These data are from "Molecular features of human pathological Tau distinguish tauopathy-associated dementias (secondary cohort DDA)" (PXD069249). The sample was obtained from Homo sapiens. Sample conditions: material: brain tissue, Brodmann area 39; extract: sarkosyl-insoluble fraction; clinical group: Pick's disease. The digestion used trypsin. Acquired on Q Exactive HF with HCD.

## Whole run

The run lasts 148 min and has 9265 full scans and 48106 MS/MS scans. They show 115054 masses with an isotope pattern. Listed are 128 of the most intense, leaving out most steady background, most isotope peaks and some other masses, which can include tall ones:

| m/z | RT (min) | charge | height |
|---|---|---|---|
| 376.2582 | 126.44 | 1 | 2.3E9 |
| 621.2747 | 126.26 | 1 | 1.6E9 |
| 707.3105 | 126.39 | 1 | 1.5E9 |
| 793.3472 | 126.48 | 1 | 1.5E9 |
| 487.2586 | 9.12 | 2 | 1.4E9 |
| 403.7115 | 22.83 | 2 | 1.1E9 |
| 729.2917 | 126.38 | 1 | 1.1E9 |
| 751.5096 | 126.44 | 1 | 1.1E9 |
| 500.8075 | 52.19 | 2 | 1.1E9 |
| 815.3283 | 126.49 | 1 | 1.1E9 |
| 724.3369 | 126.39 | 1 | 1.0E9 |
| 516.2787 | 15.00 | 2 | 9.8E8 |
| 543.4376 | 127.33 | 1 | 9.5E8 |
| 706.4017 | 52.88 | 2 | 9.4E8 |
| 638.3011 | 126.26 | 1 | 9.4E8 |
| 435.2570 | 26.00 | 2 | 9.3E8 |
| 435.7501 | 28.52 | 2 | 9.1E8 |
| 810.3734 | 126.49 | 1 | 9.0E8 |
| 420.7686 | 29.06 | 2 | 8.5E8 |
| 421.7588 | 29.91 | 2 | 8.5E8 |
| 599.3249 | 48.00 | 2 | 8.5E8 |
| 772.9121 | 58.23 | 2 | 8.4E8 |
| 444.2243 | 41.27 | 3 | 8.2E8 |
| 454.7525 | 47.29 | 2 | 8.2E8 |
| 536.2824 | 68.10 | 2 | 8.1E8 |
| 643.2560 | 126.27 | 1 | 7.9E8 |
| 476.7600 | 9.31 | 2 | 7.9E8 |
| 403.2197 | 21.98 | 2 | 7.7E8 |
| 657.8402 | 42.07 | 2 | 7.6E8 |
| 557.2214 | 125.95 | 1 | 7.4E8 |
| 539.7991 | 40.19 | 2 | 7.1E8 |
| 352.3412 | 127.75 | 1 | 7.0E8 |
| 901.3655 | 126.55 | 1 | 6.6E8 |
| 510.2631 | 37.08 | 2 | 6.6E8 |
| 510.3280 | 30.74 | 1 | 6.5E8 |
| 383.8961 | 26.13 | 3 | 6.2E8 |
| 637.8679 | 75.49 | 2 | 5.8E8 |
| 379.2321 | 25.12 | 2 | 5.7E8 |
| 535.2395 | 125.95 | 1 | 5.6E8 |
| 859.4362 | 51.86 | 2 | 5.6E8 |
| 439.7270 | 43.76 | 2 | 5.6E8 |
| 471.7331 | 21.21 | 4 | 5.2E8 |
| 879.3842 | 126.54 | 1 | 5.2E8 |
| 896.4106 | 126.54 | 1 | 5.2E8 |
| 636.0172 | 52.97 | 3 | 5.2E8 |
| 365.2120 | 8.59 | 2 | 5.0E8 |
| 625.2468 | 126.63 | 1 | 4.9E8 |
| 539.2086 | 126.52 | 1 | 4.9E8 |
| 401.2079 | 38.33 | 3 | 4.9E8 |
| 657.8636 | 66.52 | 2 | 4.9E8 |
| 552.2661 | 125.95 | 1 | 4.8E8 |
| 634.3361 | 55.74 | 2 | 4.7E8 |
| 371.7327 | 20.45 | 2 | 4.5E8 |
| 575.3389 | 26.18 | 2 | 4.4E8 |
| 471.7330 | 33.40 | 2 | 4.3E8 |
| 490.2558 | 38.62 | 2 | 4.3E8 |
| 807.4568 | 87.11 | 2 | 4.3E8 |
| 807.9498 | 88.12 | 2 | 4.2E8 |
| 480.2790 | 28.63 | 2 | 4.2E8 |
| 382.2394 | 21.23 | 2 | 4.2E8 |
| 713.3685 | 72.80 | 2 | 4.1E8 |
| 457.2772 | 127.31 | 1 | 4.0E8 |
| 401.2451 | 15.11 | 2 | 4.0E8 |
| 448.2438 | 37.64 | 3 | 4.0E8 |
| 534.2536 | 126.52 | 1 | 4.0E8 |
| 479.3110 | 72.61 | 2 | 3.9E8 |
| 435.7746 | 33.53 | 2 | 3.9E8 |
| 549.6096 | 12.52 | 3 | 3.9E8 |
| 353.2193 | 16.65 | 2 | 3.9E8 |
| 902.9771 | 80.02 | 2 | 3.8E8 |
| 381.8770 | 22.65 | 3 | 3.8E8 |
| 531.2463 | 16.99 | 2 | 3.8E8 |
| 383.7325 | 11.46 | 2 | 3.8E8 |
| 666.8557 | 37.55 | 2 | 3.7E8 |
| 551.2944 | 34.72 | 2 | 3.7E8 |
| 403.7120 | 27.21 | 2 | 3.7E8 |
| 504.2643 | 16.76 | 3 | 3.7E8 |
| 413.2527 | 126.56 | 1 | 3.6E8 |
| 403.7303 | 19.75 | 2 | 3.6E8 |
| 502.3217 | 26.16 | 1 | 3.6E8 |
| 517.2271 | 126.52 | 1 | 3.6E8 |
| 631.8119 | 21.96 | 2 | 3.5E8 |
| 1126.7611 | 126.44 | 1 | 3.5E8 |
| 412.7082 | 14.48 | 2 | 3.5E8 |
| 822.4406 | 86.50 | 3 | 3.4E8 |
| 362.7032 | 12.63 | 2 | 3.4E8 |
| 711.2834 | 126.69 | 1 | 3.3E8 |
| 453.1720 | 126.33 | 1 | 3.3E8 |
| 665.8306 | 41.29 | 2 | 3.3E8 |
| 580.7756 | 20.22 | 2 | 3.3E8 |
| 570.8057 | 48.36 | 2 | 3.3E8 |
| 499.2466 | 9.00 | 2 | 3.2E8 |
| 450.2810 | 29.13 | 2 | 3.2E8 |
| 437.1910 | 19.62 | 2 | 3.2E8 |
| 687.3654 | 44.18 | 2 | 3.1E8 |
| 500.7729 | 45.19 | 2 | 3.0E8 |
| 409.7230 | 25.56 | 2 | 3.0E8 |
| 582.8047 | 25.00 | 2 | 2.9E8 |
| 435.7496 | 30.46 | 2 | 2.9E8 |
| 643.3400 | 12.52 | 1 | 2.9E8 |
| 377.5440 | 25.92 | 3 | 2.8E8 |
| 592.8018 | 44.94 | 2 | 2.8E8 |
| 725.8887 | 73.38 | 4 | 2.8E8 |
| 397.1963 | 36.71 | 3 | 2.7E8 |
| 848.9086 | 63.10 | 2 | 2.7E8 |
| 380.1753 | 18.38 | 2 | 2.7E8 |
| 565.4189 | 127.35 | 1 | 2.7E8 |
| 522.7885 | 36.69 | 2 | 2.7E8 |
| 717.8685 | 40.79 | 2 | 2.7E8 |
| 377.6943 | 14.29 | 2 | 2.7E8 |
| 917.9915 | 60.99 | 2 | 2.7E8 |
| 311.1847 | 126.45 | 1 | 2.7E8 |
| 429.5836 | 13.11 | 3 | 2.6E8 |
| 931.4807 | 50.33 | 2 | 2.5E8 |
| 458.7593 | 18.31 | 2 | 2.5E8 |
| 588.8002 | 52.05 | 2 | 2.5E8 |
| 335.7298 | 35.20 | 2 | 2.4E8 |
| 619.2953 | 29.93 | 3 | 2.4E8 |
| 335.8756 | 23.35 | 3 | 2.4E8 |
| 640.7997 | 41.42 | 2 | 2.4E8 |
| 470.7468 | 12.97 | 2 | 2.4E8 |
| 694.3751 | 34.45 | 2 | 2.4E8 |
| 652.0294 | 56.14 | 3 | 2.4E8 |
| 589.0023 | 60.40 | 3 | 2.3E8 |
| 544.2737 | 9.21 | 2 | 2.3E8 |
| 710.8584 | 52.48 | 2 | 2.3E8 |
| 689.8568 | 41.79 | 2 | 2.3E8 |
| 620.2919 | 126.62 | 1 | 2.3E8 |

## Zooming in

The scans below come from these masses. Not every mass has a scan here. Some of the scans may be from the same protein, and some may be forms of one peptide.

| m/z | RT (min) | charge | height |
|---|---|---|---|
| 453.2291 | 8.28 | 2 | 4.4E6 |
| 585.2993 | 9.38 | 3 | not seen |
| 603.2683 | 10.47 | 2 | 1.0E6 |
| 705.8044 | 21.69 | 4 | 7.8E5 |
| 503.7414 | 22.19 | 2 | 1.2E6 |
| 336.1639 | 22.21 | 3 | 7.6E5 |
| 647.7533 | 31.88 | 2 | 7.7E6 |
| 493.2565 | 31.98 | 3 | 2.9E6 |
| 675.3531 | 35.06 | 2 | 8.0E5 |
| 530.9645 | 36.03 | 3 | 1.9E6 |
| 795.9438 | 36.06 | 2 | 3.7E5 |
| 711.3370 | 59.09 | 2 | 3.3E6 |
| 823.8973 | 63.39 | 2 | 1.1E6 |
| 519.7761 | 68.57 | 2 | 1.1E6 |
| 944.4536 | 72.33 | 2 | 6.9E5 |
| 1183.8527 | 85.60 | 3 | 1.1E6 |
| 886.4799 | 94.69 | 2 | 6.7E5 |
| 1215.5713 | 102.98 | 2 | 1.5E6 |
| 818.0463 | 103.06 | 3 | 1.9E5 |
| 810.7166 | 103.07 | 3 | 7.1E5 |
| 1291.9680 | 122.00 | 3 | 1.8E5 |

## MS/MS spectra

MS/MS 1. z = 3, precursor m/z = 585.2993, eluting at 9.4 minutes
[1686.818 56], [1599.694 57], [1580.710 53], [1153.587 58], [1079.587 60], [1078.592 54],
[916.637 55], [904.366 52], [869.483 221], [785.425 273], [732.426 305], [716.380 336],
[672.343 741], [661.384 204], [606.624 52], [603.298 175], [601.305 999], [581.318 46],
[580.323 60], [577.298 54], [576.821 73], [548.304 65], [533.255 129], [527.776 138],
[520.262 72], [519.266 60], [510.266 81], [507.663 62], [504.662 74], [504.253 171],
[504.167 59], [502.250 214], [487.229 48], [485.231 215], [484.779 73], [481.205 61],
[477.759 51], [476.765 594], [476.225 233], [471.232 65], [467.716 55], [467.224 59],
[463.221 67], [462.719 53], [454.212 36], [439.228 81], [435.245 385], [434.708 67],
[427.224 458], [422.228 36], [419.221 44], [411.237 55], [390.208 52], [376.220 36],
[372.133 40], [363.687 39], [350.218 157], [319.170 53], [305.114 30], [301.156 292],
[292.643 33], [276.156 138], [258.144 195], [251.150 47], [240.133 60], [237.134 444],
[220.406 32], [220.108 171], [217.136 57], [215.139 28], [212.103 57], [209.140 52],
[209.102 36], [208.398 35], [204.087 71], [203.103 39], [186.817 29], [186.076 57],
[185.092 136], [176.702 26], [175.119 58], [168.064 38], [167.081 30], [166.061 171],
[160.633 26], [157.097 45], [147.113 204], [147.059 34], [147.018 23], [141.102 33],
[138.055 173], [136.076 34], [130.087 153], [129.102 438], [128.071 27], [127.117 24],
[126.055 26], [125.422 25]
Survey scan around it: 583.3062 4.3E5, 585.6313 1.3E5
Peak identities:
ion	m/z
y1	175.119
y3	319.170
y4	390.208
y5	504.253
y6	601.305
y6^2	301.156
y7	672.343
y8	785.425
b5	580.323
b7^2	434.708
b8^2	485.231
b10	1153.587
b10^2	577.298
y5-NH3	487.229
y6-NH3^2	292.643
b8-H2O^2	476.225
b9-NH3^2	533.255
What it could be:
1) KSNIHC[Propionamide]NTIAPNAGSR 99%

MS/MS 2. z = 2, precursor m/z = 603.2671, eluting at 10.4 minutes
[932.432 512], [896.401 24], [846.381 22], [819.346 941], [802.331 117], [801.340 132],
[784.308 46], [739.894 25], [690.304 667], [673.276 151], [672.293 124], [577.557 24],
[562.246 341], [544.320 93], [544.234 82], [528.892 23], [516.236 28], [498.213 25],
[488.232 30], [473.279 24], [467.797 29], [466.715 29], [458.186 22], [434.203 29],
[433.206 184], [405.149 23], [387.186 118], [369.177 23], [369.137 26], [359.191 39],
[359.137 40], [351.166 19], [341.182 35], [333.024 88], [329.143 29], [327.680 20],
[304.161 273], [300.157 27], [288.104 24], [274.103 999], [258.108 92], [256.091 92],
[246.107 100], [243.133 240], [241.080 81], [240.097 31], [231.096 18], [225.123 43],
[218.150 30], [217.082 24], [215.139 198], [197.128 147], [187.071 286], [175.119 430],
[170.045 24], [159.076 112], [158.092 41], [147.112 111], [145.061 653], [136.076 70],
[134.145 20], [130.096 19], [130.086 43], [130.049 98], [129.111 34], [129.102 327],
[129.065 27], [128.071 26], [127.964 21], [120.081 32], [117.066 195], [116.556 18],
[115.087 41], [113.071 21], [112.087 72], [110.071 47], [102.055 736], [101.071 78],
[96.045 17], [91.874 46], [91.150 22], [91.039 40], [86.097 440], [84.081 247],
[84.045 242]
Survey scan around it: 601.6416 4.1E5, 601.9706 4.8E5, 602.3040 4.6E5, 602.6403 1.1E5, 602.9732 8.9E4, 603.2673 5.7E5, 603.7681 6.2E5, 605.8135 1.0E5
Peak identities:
ion	m/z
y1	175.119
y2	304.161
y3	433.206
y4	562.246
y5	690.304
y6	819.346
y7	932.432
y7^2	466.715
b2	145.061
b3	274.103
b4	387.186
y1-NH3	158.092
y4-H2O	544.234
y5-H2O	672.293
y5-NH3	673.276
y6-H2O	801.340
b3-H2O	256.091
b4-H2O	369.177
a2	117.066
a3	246.107
a4	359.191
int(GE-CO)	159.076
int(GE)	187.071
int(EL-CO)	215.139
int(EL-H2O)	225.123
int(EQ-H2O)	240.097
int(EL)	243.133
int(EQ)	258.108
int(GEL)	300.157
immonium E-H2O	84.045
immonium L/I	86.097
immonium Q	101.071
immonium E	102.055
immonium R-NH3	112.087
What it could be:
1) SGELEQEEER 99%

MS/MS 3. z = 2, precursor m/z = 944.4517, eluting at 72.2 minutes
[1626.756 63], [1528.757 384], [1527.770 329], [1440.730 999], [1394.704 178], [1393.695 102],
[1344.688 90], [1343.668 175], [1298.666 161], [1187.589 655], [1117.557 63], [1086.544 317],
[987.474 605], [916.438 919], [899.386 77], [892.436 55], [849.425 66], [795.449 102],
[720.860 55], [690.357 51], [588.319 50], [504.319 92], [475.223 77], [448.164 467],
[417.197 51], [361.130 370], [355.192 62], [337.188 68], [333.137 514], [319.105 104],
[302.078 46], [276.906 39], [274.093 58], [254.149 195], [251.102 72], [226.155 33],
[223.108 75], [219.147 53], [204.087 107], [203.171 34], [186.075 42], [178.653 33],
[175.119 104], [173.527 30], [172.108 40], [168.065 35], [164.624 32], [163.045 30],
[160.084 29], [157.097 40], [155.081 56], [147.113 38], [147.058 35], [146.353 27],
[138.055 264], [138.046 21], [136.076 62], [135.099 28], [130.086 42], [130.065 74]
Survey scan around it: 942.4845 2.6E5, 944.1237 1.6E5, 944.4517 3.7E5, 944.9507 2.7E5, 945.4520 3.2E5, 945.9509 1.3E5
Peak identities:
ion	m/z
y1	175.119
y7	916.438
y8	987.474
y9	1086.544
y10	1187.589
y12	1343.668
y13	1440.730
y13^2	720.860
y14	1527.770
b2	361.130
b3	448.164
a1	147.058
a2	333.137
int(PG)	155.081
int(GV)	157.097
int(PGV)	254.149
What it could be:
1) C[Propionamide]WSPGVTVAPEMC[Propionamide]PIR 99%

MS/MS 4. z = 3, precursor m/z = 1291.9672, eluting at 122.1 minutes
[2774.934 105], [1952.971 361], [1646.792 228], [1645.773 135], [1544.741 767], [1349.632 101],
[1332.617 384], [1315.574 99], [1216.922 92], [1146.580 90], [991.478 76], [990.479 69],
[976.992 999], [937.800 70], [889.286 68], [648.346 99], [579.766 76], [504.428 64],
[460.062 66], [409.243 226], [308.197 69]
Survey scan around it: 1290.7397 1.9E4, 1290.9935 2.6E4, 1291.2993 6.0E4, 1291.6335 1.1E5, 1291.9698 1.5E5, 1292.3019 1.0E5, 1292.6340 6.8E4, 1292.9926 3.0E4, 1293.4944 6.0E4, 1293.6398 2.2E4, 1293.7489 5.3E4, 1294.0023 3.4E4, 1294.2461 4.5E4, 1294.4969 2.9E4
Peak identities:
ion	m/z
y5	648.346
y8	990.479
y10	1146.580
y13	1544.741
y14	1645.773
y17	1952.971
y17^2	976.992
b14	1349.632
int(PPL)	308.197
int(PPLT)	409.243
y8 M+1	991.478
What it could be:
1) SNGLGPVMSGNTAYPVISC[Propionamide]PPLTPDWGVQDVWSSLR as its M+2 isotope 50%
2) SN[Deamidated]GLGPVMSGNTAYPVISC[Propionamide]PPLTPDWGVQDVWSSLR as its M+1 isotope 10%
3) another sequence or form 40%
Either deamidation, or the instrument picked a heavier isotope.

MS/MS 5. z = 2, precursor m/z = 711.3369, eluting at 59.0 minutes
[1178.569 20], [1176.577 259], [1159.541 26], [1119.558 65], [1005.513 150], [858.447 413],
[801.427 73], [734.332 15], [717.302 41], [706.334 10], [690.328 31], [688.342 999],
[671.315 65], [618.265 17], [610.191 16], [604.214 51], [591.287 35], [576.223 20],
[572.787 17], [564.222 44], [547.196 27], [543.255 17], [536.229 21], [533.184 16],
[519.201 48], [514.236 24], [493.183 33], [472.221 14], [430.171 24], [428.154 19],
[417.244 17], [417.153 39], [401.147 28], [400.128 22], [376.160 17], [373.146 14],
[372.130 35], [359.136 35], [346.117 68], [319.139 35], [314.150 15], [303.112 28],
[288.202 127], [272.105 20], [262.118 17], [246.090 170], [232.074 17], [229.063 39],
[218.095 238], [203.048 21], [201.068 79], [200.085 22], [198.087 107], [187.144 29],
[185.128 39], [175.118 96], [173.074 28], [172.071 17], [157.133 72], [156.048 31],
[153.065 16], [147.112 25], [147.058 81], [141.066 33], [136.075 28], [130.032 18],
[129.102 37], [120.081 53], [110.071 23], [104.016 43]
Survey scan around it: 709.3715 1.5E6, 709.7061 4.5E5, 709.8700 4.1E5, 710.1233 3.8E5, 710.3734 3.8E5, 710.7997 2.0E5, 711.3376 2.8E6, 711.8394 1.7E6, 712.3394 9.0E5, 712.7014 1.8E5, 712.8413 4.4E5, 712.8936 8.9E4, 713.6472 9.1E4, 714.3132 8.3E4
Peak identities:
ion	m/z
y1	175.118
y2	288.202
y3	417.244
y4	591.287
y5	688.342
y6	801.427
y7	858.447
y8	1005.513
y9	1119.558
y10	1176.577
b2	246.090
b3	303.112
b4	417.153
b5	564.222
b7	734.332
y5-NH3	671.315
b4-NH3	400.128
b5-NH3	547.196
b6-NH3	604.214
b7-NH3	717.302
a2	218.095
a5	536.229
a7	706.334
int(GN)	172.071
int(C[Propionamide]G)	232.074
int(NF)	262.118
int(PC[Propionamide])	272.105
int(GNF)	319.139
int(C[Propionamide]GN)	346.117
int(GNFG)	376.160
int(PC[Propionamide]E)	401.147
int(C[Propionamide]GNF)	493.183
immonium F	120.081
What it could be:
1) AC[Propionamide]GNFGIPC[Propionamide]ELR 99%

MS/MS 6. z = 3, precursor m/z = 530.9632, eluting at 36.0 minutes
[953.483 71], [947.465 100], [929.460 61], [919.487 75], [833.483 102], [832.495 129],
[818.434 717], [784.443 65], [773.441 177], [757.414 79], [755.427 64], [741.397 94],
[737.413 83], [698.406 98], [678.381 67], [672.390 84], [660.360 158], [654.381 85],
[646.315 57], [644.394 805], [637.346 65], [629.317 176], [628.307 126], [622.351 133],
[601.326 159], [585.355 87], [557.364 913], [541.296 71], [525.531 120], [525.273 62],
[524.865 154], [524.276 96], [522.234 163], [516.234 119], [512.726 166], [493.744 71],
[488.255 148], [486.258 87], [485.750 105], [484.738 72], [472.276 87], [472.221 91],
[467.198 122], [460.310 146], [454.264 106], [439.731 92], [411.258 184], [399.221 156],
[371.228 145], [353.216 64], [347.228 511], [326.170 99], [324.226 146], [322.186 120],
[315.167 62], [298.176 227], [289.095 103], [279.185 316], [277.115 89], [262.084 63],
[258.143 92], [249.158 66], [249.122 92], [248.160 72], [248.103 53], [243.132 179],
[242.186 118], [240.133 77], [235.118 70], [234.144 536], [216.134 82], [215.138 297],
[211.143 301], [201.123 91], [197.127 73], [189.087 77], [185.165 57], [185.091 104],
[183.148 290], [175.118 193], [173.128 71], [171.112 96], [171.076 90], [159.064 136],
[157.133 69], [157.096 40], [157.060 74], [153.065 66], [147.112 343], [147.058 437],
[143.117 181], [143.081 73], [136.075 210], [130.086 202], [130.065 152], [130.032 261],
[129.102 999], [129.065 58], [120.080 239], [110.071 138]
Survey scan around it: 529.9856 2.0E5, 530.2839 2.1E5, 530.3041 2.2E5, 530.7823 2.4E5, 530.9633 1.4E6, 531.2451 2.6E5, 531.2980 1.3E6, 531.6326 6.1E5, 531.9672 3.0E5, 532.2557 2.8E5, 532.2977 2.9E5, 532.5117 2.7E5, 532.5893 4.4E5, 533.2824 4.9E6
Peak identities:
ion	m/z
y1	147.112
y2	234.144
y3	347.228
y4	460.310
y5	557.364
y5^2	279.185
y6	644.394
y7	818.434
y8	919.487
b2	242.186
b3	371.228
b5	585.355
b6	672.390
b7	773.441
y1-H2O	129.102
y1-NH3	130.086
y2-H2O	216.134
b3-H2O	353.216
b6-H2O	654.381
b7-H2O	755.427
int(SPI)	298.176
int(PII)	324.226
int(SPII)	411.258
int(C[Propionamide]SPI)	472.221
int(KELT)	472.276
What it could be:
1) IKELTSTC[Propionamide]SPIISK 98%

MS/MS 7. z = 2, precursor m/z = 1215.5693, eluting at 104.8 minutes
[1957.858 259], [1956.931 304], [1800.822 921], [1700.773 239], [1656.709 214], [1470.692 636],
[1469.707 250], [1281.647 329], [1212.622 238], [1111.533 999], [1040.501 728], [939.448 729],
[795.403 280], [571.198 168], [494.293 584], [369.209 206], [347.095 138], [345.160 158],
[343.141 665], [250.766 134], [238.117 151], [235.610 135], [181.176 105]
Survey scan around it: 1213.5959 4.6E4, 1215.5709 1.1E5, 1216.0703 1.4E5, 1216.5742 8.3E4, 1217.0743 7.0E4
Peak identities:
ion	m/z
y4	494.293
y6	795.403
y8	939.448
y9	1040.501
y10	1111.533
y12	1281.647
y14	1469.707
y17	1800.822
y19	1956.931
b3-H2O	343.141
int(C[Propionamide]LG)	345.160
What it could be:
1) VSC[Propionamide]LGVTDDGMAVATGSWDSFLK 90%

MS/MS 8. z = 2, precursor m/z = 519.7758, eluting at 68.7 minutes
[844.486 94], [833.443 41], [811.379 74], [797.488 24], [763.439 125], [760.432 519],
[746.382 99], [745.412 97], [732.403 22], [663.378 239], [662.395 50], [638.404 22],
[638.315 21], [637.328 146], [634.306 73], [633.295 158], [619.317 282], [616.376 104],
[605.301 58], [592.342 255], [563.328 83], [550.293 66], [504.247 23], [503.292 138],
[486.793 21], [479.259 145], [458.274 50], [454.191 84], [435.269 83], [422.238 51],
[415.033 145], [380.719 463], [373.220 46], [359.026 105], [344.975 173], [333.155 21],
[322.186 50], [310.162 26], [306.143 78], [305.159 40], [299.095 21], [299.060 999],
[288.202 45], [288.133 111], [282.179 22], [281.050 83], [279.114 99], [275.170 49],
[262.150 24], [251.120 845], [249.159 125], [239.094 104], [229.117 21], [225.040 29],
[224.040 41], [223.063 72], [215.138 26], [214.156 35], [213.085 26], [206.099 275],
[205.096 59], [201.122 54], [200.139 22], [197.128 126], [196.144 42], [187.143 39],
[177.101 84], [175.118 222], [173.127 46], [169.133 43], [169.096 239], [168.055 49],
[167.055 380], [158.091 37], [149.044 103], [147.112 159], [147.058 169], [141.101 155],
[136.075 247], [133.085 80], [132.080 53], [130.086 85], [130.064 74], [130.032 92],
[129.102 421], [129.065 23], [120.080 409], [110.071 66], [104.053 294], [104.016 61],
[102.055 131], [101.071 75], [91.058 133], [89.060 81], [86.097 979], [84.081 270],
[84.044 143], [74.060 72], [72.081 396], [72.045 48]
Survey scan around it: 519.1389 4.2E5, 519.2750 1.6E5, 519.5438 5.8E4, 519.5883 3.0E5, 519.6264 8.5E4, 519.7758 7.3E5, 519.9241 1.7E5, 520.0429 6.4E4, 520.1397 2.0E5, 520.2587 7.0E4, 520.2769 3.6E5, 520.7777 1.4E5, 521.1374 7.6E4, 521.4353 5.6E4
Peak identities:
ion	m/z
y1	147.112
y3	275.170
y4	422.238
y5	479.259
y6	592.342
y7	663.378
y8	760.432
y8^2	380.719
b2	279.114
y1-H2O	129.102
y1-NH3	130.086
y2-H2O	200.139
y2-NH3	201.122
a2	251.120
int(PAL)	282.179
int(GFGA)	333.155
immonium K-NH3	84.081
immonium L/I	86.097
immonium M	104.053
immonium F	120.080
What it could be:
1) MFPALGFGAK 99%

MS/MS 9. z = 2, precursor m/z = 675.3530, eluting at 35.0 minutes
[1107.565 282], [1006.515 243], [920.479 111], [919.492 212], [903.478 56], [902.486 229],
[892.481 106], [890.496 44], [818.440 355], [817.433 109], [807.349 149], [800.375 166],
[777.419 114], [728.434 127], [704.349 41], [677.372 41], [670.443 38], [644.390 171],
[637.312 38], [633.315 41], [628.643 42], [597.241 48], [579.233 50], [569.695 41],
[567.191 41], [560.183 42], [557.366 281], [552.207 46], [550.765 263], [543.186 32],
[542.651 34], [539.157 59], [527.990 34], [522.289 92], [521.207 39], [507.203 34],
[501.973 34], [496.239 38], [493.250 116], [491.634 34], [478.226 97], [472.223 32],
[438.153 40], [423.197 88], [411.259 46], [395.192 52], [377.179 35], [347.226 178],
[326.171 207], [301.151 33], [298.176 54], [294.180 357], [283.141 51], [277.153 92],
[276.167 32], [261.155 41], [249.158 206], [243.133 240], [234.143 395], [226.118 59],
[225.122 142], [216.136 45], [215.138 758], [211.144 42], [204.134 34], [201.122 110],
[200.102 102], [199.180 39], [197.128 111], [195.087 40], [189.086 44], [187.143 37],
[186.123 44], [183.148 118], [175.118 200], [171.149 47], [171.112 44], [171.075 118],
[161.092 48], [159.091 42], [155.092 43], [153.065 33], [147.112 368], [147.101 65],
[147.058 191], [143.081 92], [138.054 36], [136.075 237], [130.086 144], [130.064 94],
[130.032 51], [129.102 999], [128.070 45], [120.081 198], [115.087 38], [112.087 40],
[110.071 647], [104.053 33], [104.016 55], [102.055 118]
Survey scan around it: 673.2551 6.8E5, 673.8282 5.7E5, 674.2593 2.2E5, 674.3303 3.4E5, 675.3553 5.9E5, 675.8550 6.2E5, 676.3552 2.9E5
Compared with scan 6, this peptide measures about 241.18 Da lighter. The peaks in common include scan 6's y1, y2, y3, y5, y6, y7 and y8.
Peak identities:
ion	m/z
y1	147.112
y2	234.143
y3	347.226
y5	557.366
y6	644.390
y7	818.440
y8	919.492
y9	1006.515
y10	1107.565
b2	243.133
y1-H2O	129.102
y1-NH3	130.086
y2-H2O	216.136
b2-H2O	225.122
b3-H2O	326.171
a1	102.055
a2	215.138
int(SPI)	298.176
int(SPII)	411.259
int(C[Propionamide]SPI)	472.223
What it could be:
1) ELTSTC[Propionamide]SPIISK 99%

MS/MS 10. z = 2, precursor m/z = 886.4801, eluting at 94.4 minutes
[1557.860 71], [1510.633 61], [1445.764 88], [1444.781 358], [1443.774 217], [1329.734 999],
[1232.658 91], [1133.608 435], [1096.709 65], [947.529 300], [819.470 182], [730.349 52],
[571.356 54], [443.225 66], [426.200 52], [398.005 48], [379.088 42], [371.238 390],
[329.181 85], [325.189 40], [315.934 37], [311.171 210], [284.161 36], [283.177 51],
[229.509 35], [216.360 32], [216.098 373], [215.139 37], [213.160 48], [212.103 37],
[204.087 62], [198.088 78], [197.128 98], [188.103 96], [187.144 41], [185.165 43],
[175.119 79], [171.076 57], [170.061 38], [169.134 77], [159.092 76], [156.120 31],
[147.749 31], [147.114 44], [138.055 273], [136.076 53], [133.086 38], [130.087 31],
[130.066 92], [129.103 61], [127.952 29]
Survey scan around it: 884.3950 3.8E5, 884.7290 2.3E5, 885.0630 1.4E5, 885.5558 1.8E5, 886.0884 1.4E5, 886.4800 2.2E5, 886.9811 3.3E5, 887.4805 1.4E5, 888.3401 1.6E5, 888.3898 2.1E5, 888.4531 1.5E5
Peak identities:
ion	m/z
y1	175.119
y3	371.238
y5	571.356
y7	819.470
y8	947.529
y9	1133.608
y11	1329.734
y12	1443.774
b2	216.098
b3	329.181
b4	443.225
b2-H2O	198.088
b3-H2O	311.171
b4-NH3	426.200
a2	188.103
int(PV-CO)	169.134
int(TL-CO)	187.144
int(PV)	197.128
int(NP)	212.103
int(TL)	215.139
int(LNP)	325.189
immonium W	159.092
y12 M+1	1444.781
What it could be:
1) NTLNPVWQTFSIPVR 99%

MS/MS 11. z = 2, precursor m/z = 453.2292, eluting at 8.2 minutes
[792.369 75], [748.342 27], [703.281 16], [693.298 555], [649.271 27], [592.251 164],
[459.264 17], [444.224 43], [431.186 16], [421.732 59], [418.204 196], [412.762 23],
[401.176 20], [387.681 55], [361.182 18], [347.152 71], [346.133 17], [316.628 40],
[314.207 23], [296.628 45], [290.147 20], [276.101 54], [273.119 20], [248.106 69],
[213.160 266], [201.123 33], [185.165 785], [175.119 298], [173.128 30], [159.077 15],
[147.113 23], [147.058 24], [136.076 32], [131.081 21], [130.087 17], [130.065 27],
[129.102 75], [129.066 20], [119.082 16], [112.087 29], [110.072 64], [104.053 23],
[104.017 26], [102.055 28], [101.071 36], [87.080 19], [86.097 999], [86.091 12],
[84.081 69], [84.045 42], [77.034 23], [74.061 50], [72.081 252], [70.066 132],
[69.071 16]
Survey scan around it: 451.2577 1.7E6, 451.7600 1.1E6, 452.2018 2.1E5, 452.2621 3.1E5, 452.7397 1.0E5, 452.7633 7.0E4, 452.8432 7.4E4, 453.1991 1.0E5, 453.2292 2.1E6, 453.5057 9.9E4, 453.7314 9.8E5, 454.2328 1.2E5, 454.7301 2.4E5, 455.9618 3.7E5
Peak identities:
ion	m/z
y1	175.119
y2	290.147
y3	361.182
y4	418.204
y5	592.251
y5^2	296.628
y6	693.298
y6^2	347.152
y7	792.369
b2	213.160
b3	314.207
y2-NH3	273.119
y4-NH3	401.176
y7-H2O^2	387.681
a2	185.165
precursor-H2O^2	444.224
int(GA-CO)	101.071
int(GA)	129.066
int(VT-CO)	173.128
int(VT)	201.123
int(TC[Propionamide]-CO)	248.106
int(TC[Propionamide])	276.101
immonium V	72.081
immonium T	74.061
immonium L/I	86.097
immonium R-NH3	112.087
What it could be:
1) IVTC[Propionamide]GADR 99%

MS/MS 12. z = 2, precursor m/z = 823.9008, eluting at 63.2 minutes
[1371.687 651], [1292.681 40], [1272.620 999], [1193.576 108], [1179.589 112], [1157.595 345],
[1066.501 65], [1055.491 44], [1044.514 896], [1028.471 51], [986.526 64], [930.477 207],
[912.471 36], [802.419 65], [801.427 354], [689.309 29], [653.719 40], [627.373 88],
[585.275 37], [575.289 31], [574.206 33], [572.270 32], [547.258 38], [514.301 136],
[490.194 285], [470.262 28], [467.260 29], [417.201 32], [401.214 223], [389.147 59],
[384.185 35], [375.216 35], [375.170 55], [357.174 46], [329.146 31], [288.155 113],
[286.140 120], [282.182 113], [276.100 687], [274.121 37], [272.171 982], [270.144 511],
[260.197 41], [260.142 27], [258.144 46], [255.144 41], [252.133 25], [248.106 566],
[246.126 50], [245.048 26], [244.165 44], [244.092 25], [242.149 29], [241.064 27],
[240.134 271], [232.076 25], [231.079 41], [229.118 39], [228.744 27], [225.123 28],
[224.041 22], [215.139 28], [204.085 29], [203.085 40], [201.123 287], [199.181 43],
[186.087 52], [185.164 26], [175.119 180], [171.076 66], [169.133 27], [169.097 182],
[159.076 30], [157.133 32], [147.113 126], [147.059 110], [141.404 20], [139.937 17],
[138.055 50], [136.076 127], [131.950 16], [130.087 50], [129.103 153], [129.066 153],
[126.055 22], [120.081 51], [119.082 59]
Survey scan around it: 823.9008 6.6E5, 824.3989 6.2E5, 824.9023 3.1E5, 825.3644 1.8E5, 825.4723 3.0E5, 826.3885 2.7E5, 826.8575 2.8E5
Peak identities:
ion	m/z
y1	175.119
y2	272.171
y3	401.214
y4	514.301
y5	627.373
y6	801.427
y7	930.477
y8	1044.514
y9	1157.595
y10	1272.620
y11	1371.687
b2	276.100
b3	375.170
b4	490.194
y2-NH3	255.144
y3-NH3	384.185
y7-H2O	912.471
b5-H2O	585.275
a2	248.106
int(DI-CO)	201.123
int(DI)	229.118
int(NE)	244.092
int(C[Propionamide]V-CO)	246.126
int(C[Propionamide]V)	274.121
int(INE)	357.174
int(C[Propionamide]VD)	389.147
What it could be:
1) TC[Propionamide]VDINEC[Propionamide]LLEPR 99%

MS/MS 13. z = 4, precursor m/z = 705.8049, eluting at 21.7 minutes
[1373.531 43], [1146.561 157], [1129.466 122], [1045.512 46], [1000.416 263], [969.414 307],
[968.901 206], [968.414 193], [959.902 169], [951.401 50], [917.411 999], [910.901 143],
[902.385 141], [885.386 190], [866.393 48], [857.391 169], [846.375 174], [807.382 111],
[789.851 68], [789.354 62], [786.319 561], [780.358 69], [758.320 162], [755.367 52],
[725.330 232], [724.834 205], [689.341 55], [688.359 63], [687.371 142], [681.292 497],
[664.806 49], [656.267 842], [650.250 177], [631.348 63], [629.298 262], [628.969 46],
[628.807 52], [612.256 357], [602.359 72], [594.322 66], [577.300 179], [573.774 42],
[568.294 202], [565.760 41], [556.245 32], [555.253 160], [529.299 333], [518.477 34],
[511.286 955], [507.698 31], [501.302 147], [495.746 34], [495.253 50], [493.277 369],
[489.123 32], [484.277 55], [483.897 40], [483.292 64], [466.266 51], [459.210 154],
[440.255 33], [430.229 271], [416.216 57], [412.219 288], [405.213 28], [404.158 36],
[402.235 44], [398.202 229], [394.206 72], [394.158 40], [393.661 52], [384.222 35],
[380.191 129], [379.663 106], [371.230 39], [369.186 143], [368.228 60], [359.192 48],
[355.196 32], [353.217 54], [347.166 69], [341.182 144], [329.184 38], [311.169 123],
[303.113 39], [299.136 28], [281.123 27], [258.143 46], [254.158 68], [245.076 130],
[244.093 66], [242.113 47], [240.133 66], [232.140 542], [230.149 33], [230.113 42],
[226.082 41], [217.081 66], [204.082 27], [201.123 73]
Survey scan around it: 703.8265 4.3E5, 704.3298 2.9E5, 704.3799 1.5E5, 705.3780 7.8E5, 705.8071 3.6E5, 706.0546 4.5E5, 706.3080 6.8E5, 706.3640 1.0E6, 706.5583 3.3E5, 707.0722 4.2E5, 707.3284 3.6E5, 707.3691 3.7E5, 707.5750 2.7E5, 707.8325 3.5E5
Peak identities:
ion	m/z
y2	232.140
y3	347.166
y5	650.250
y8	917.411
y8^2	459.210
y9	1045.512
y10	1146.561
y10^2	573.774
y12^2	724.834
y13^2	789.354
y14^2	846.375
y15^2	910.901
y16^2	968.414
b2	254.158
b3	369.186
b5	555.253
b7	786.319
b7^2	393.661
b8	885.386
b9	1000.416
b10	1129.466
y11-H2O^2	628.807
y11-NH3^2	629.298
y13-H2O^2	780.358
y15-NH3^2	902.385
y16-NH3^2	959.902
a7	758.320
a8	857.391
int(GEG-H2O)	226.082
int(GEG)	244.093
int(TKPG)	384.222
int(C[Propionamide]QT)	404.158
y12^2 M+1	725.330
y13^2 M+1	789.851
What it could be:
1) RPDGEGC[Propionamide]VDENEC[Propionamide]QTKPGIC[Propionamide]EN[Deamidated]GR 99%

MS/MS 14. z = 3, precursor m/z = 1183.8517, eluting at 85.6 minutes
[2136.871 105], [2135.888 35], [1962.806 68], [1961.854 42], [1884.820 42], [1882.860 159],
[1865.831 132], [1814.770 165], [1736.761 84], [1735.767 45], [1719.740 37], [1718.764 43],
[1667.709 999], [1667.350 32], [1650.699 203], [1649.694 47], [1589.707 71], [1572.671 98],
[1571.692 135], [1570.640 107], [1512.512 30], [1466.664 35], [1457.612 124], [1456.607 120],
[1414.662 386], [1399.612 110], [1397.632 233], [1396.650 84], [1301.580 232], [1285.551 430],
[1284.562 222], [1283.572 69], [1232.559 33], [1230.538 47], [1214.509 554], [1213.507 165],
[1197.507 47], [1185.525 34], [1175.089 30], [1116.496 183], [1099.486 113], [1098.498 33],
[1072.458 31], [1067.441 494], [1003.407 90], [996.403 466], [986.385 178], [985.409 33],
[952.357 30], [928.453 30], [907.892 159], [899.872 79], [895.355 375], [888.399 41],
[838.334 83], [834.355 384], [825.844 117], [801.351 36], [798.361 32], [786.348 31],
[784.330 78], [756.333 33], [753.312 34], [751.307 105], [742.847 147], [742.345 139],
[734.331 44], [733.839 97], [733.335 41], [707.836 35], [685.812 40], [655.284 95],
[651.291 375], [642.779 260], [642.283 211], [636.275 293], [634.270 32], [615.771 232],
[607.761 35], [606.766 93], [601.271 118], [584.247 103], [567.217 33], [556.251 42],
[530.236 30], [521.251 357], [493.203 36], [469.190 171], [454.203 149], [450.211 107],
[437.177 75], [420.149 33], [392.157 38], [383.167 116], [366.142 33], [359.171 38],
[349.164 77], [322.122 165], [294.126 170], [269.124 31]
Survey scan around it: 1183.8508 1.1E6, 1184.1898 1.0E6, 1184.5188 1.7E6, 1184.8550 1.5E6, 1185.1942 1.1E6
Peak identities:
ion	m/z
y2	349.164
y3	450.211
y4	521.251
y5	636.275
y6	751.307
y7	838.334
y8	895.355
y9	996.403
y10	1067.441
y11	1214.509
y11^2	607.761
y12	1285.551
y14	1456.607
y15	1570.640
y16	1667.709
y16^2	834.355
y17	1814.770
y17^2	907.892
y18	1961.854
y19	2135.888
b7	801.351
b9	1003.407
b10	1116.496
b11	1230.538
b11^2	615.771
b12	1301.580
b12^2	651.291
b13	1414.662
b13^2	707.836
b15	1735.767
b16	1882.860
y12-H2O^2	634.270
y16-H2O	1649.694
y16-NH3	1650.699
y16-NH3^2	825.844
b3-H2O	359.171
b6-NH3	655.284
b7-NH3	784.330
b9-H2O	985.409
b9-NH3	986.385
b9-H2O^2	493.203
b10-H2O	1098.498
b11-NH3	1213.507
b11-H2O^2	606.766
b12-H2O	1283.572
b12-NH3	1284.562
b12-H2O^2	642.283
b12-NH3^2	642.779
b13-H2O	1396.650
b13-NH3	1397.632
b14-NH3	1571.692
b14-NH3^2	786.348
b15-NH3	1718.764
b16-NH3	1865.831
int(PNG)	269.124
int(C[Propionamide]F-CO)	294.126
int(C[Propionamide]F)	322.122
int(PNGN)	383.167
int(PNGNA)	454.203
int(C[Propionamide]FF)	469.190
int(PNGNAF)	601.271
y14 M+1	1457.612
b15 M+1	1736.761
What it could be:
1) QTFTGHESDINAIC[Propionamide]FFPNGNAFATGSDDATC[Propionamide]R 99%

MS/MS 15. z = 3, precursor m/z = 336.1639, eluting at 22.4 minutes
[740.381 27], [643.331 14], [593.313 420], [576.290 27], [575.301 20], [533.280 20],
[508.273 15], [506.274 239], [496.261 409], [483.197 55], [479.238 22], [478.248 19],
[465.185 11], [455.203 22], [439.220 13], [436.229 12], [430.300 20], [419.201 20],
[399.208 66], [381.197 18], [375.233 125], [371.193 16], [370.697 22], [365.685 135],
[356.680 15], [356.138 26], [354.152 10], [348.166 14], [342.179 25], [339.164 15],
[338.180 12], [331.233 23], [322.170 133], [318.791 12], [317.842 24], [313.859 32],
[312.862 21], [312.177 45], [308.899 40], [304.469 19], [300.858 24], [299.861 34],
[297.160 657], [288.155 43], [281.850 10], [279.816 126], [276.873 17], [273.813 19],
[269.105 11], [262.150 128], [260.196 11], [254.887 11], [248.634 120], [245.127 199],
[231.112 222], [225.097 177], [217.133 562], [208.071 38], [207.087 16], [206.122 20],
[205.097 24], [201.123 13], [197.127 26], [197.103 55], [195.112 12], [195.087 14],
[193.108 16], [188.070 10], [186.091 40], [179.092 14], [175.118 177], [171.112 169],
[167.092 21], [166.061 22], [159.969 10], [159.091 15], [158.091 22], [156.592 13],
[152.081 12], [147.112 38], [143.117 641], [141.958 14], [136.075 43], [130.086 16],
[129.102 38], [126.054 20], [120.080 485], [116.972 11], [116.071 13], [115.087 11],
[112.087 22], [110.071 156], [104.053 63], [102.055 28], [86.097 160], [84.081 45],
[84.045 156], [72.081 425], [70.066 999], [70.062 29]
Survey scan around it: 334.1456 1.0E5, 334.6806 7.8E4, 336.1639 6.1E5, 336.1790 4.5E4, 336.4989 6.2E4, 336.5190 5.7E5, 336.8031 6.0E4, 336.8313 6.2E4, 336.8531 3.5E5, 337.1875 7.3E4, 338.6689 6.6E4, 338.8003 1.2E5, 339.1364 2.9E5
Peak identities:
ion	m/z
y1	175.118
y2	262.150
y3	375.233
y4	506.274
y5	643.331
y5^2	322.170
y6^2	365.685
y7^2	439.220
y1-NH3	158.091
y6-H2O^2	356.680
b4-H2O	483.197
a1	102.055
int(SHM)	356.138
immonium E-H2O	84.045
immonium L/I	86.097
immonium M	104.053
immonium H	110.071
immonium R-NH3	112.087
immonium F	120.080
What it could be:
1) EFSHMLSR 90%
2) EHFSFSPR 5%
The fragments do not clearly separate these candidates.
Further peaks fit a co-eluting peptide: AVPFPPSHR [z=3] - b2 171.112, y2 312.177, y3 399.208, y4 496.261, y5 593.313, y6 740.381

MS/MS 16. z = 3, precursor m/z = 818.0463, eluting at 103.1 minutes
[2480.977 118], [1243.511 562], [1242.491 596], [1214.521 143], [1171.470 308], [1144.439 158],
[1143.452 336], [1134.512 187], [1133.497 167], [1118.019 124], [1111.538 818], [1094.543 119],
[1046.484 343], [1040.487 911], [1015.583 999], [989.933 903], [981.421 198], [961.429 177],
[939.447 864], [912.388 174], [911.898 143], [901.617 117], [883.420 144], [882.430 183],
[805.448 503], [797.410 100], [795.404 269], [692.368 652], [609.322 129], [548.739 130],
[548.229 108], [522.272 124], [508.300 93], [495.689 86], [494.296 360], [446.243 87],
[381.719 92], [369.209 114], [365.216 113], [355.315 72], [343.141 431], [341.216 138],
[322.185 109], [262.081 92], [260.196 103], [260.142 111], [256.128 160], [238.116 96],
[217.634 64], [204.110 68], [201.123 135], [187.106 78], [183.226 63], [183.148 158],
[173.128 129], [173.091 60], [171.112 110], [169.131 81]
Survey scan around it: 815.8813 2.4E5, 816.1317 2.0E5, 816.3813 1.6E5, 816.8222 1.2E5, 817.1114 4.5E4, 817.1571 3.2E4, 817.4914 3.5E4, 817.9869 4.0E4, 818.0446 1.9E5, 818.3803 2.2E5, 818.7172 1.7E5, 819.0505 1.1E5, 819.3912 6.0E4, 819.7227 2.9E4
Compared with scan 7, the neutral mass is about 21.99 Da heavier. The peaks in common include scan 7's y4, y6, y8, y9 and y10.
Peak identities:
ion	m/z
y2	260.196
y4	494.296
y5	609.322
y6	795.404
y7	882.430
y8	939.447
y9	1040.487
y10	1111.538
y17^2	911.898
y18^2	961.429
y19^2	989.933
y20^2	1046.484
y21^2	1133.497
b2	187.106
b11	1171.470
b12	1242.491
y19-NH3^2	981.421
b3-H2O	343.141
int(LG)	171.112
int(AT)	173.091
int(VT-CO)	173.128
int(VT)	201.123
What it could be:
1) VSC[Propionamide]LGVTDDGMAVATGSWDSFLK with a sodium ion in place of a proton (+21.982 Da); the site is not settled 90%

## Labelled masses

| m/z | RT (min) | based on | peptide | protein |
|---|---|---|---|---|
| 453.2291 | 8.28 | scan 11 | IVTC[Propionamide]GADR | ARPC1A |
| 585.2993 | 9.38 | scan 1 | KSNIHC[Propionamide]NTIAPNAGSR | HSD17B4 |
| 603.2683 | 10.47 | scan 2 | SGELEQEEER | CHGA |
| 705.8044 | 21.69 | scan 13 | RPDGEGC[Propionamide]VDENEC[Propionamide]QTKPGIC[Propionamide]EN[Deamidated]GR | FBN1 |
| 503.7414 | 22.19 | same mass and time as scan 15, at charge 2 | EFSHMLSR | - |
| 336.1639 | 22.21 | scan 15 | EFSHMLSR | - |
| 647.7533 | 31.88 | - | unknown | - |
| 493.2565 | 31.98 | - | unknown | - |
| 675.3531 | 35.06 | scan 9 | ELTSTC[Propionamide]SPIISK | HSPA4 |
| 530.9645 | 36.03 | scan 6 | IKELTSTC[Propionamide]SPIISK | HSPA4 |
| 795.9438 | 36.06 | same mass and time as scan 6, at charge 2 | IKELTSTC[Propionamide]SPIISK | HSPA4 |
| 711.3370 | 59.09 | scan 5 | AC[Propionamide]GNFGIPC[Propionamide]ELR | PAICS |
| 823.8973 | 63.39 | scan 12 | TC[Propionamide]VDINEC[Propionamide]LLEPR | FBN1 |
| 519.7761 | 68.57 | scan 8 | MFPALGFGAK | CPNE5 (or a close relative) |
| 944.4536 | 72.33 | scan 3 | C[Propionamide]WSPGVTVAPEMC[Propionamide]PIR | FBN1 |
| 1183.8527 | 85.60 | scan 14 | QTFTGHESDINAIC[Propionamide]FFPNGNAFATGSDDATC[Propionamide]R | GNB1 |
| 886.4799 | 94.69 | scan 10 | NTLNPVWQTFSIPVR | CPNE5 |
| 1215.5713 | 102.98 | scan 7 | VSC[Propionamide]LGVTDDGMAVATGSWDSFLK | GNB1 (or a close relative) |
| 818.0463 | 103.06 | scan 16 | VSC[Propionamide]LGVTDDGMAVATGSWDSFLK and a sodium ion in place of a proton (+21.982 Da), position not fixed by the fragments | GNB1 (or a close relative) |
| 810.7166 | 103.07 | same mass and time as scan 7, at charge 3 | VSC[Propionamide]LGVTDDGMAVATGSWDSFLK | GNB1 (or a close relative) |
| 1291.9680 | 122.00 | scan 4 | SNGLGPVMSGNTAYPVISC[Propionamide]PPLTPDWGVQDVWSSLR as its M+2 isotope (only a guess) | PAICS, if the peptide is right |

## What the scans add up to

- Scans 3, 12 and 13: 3 peptides of Fibrillin-1 (FBN1, P35555). These scans cover residues 365-380, 1970-1982 and 2283-2306 of its 2871 residues.
- Scans 6 and 9: 2 peptides of Heat shock 70 kDa protein 4 (HSPA4, P34932). These scans cover residues 772-785 of its 840 residues.
- Scans 7, 14 and 16: 2 peptides of Guanine nucleotide-binding protein G(I)/G(S)/G(T) subunit beta-1 (GNB1, P62873). These scans cover residues 220-251 and 315-337 of its 340 residues. 1 of the peptides could also come from a close relative.
- Scans 8 and 10: 2 peptides of Copine-5 (CPNE5, Q9HCH3). These scans cover residues 223-237 and 378-387 of its 593 residues. 1 of the peptides could also come from a close relative.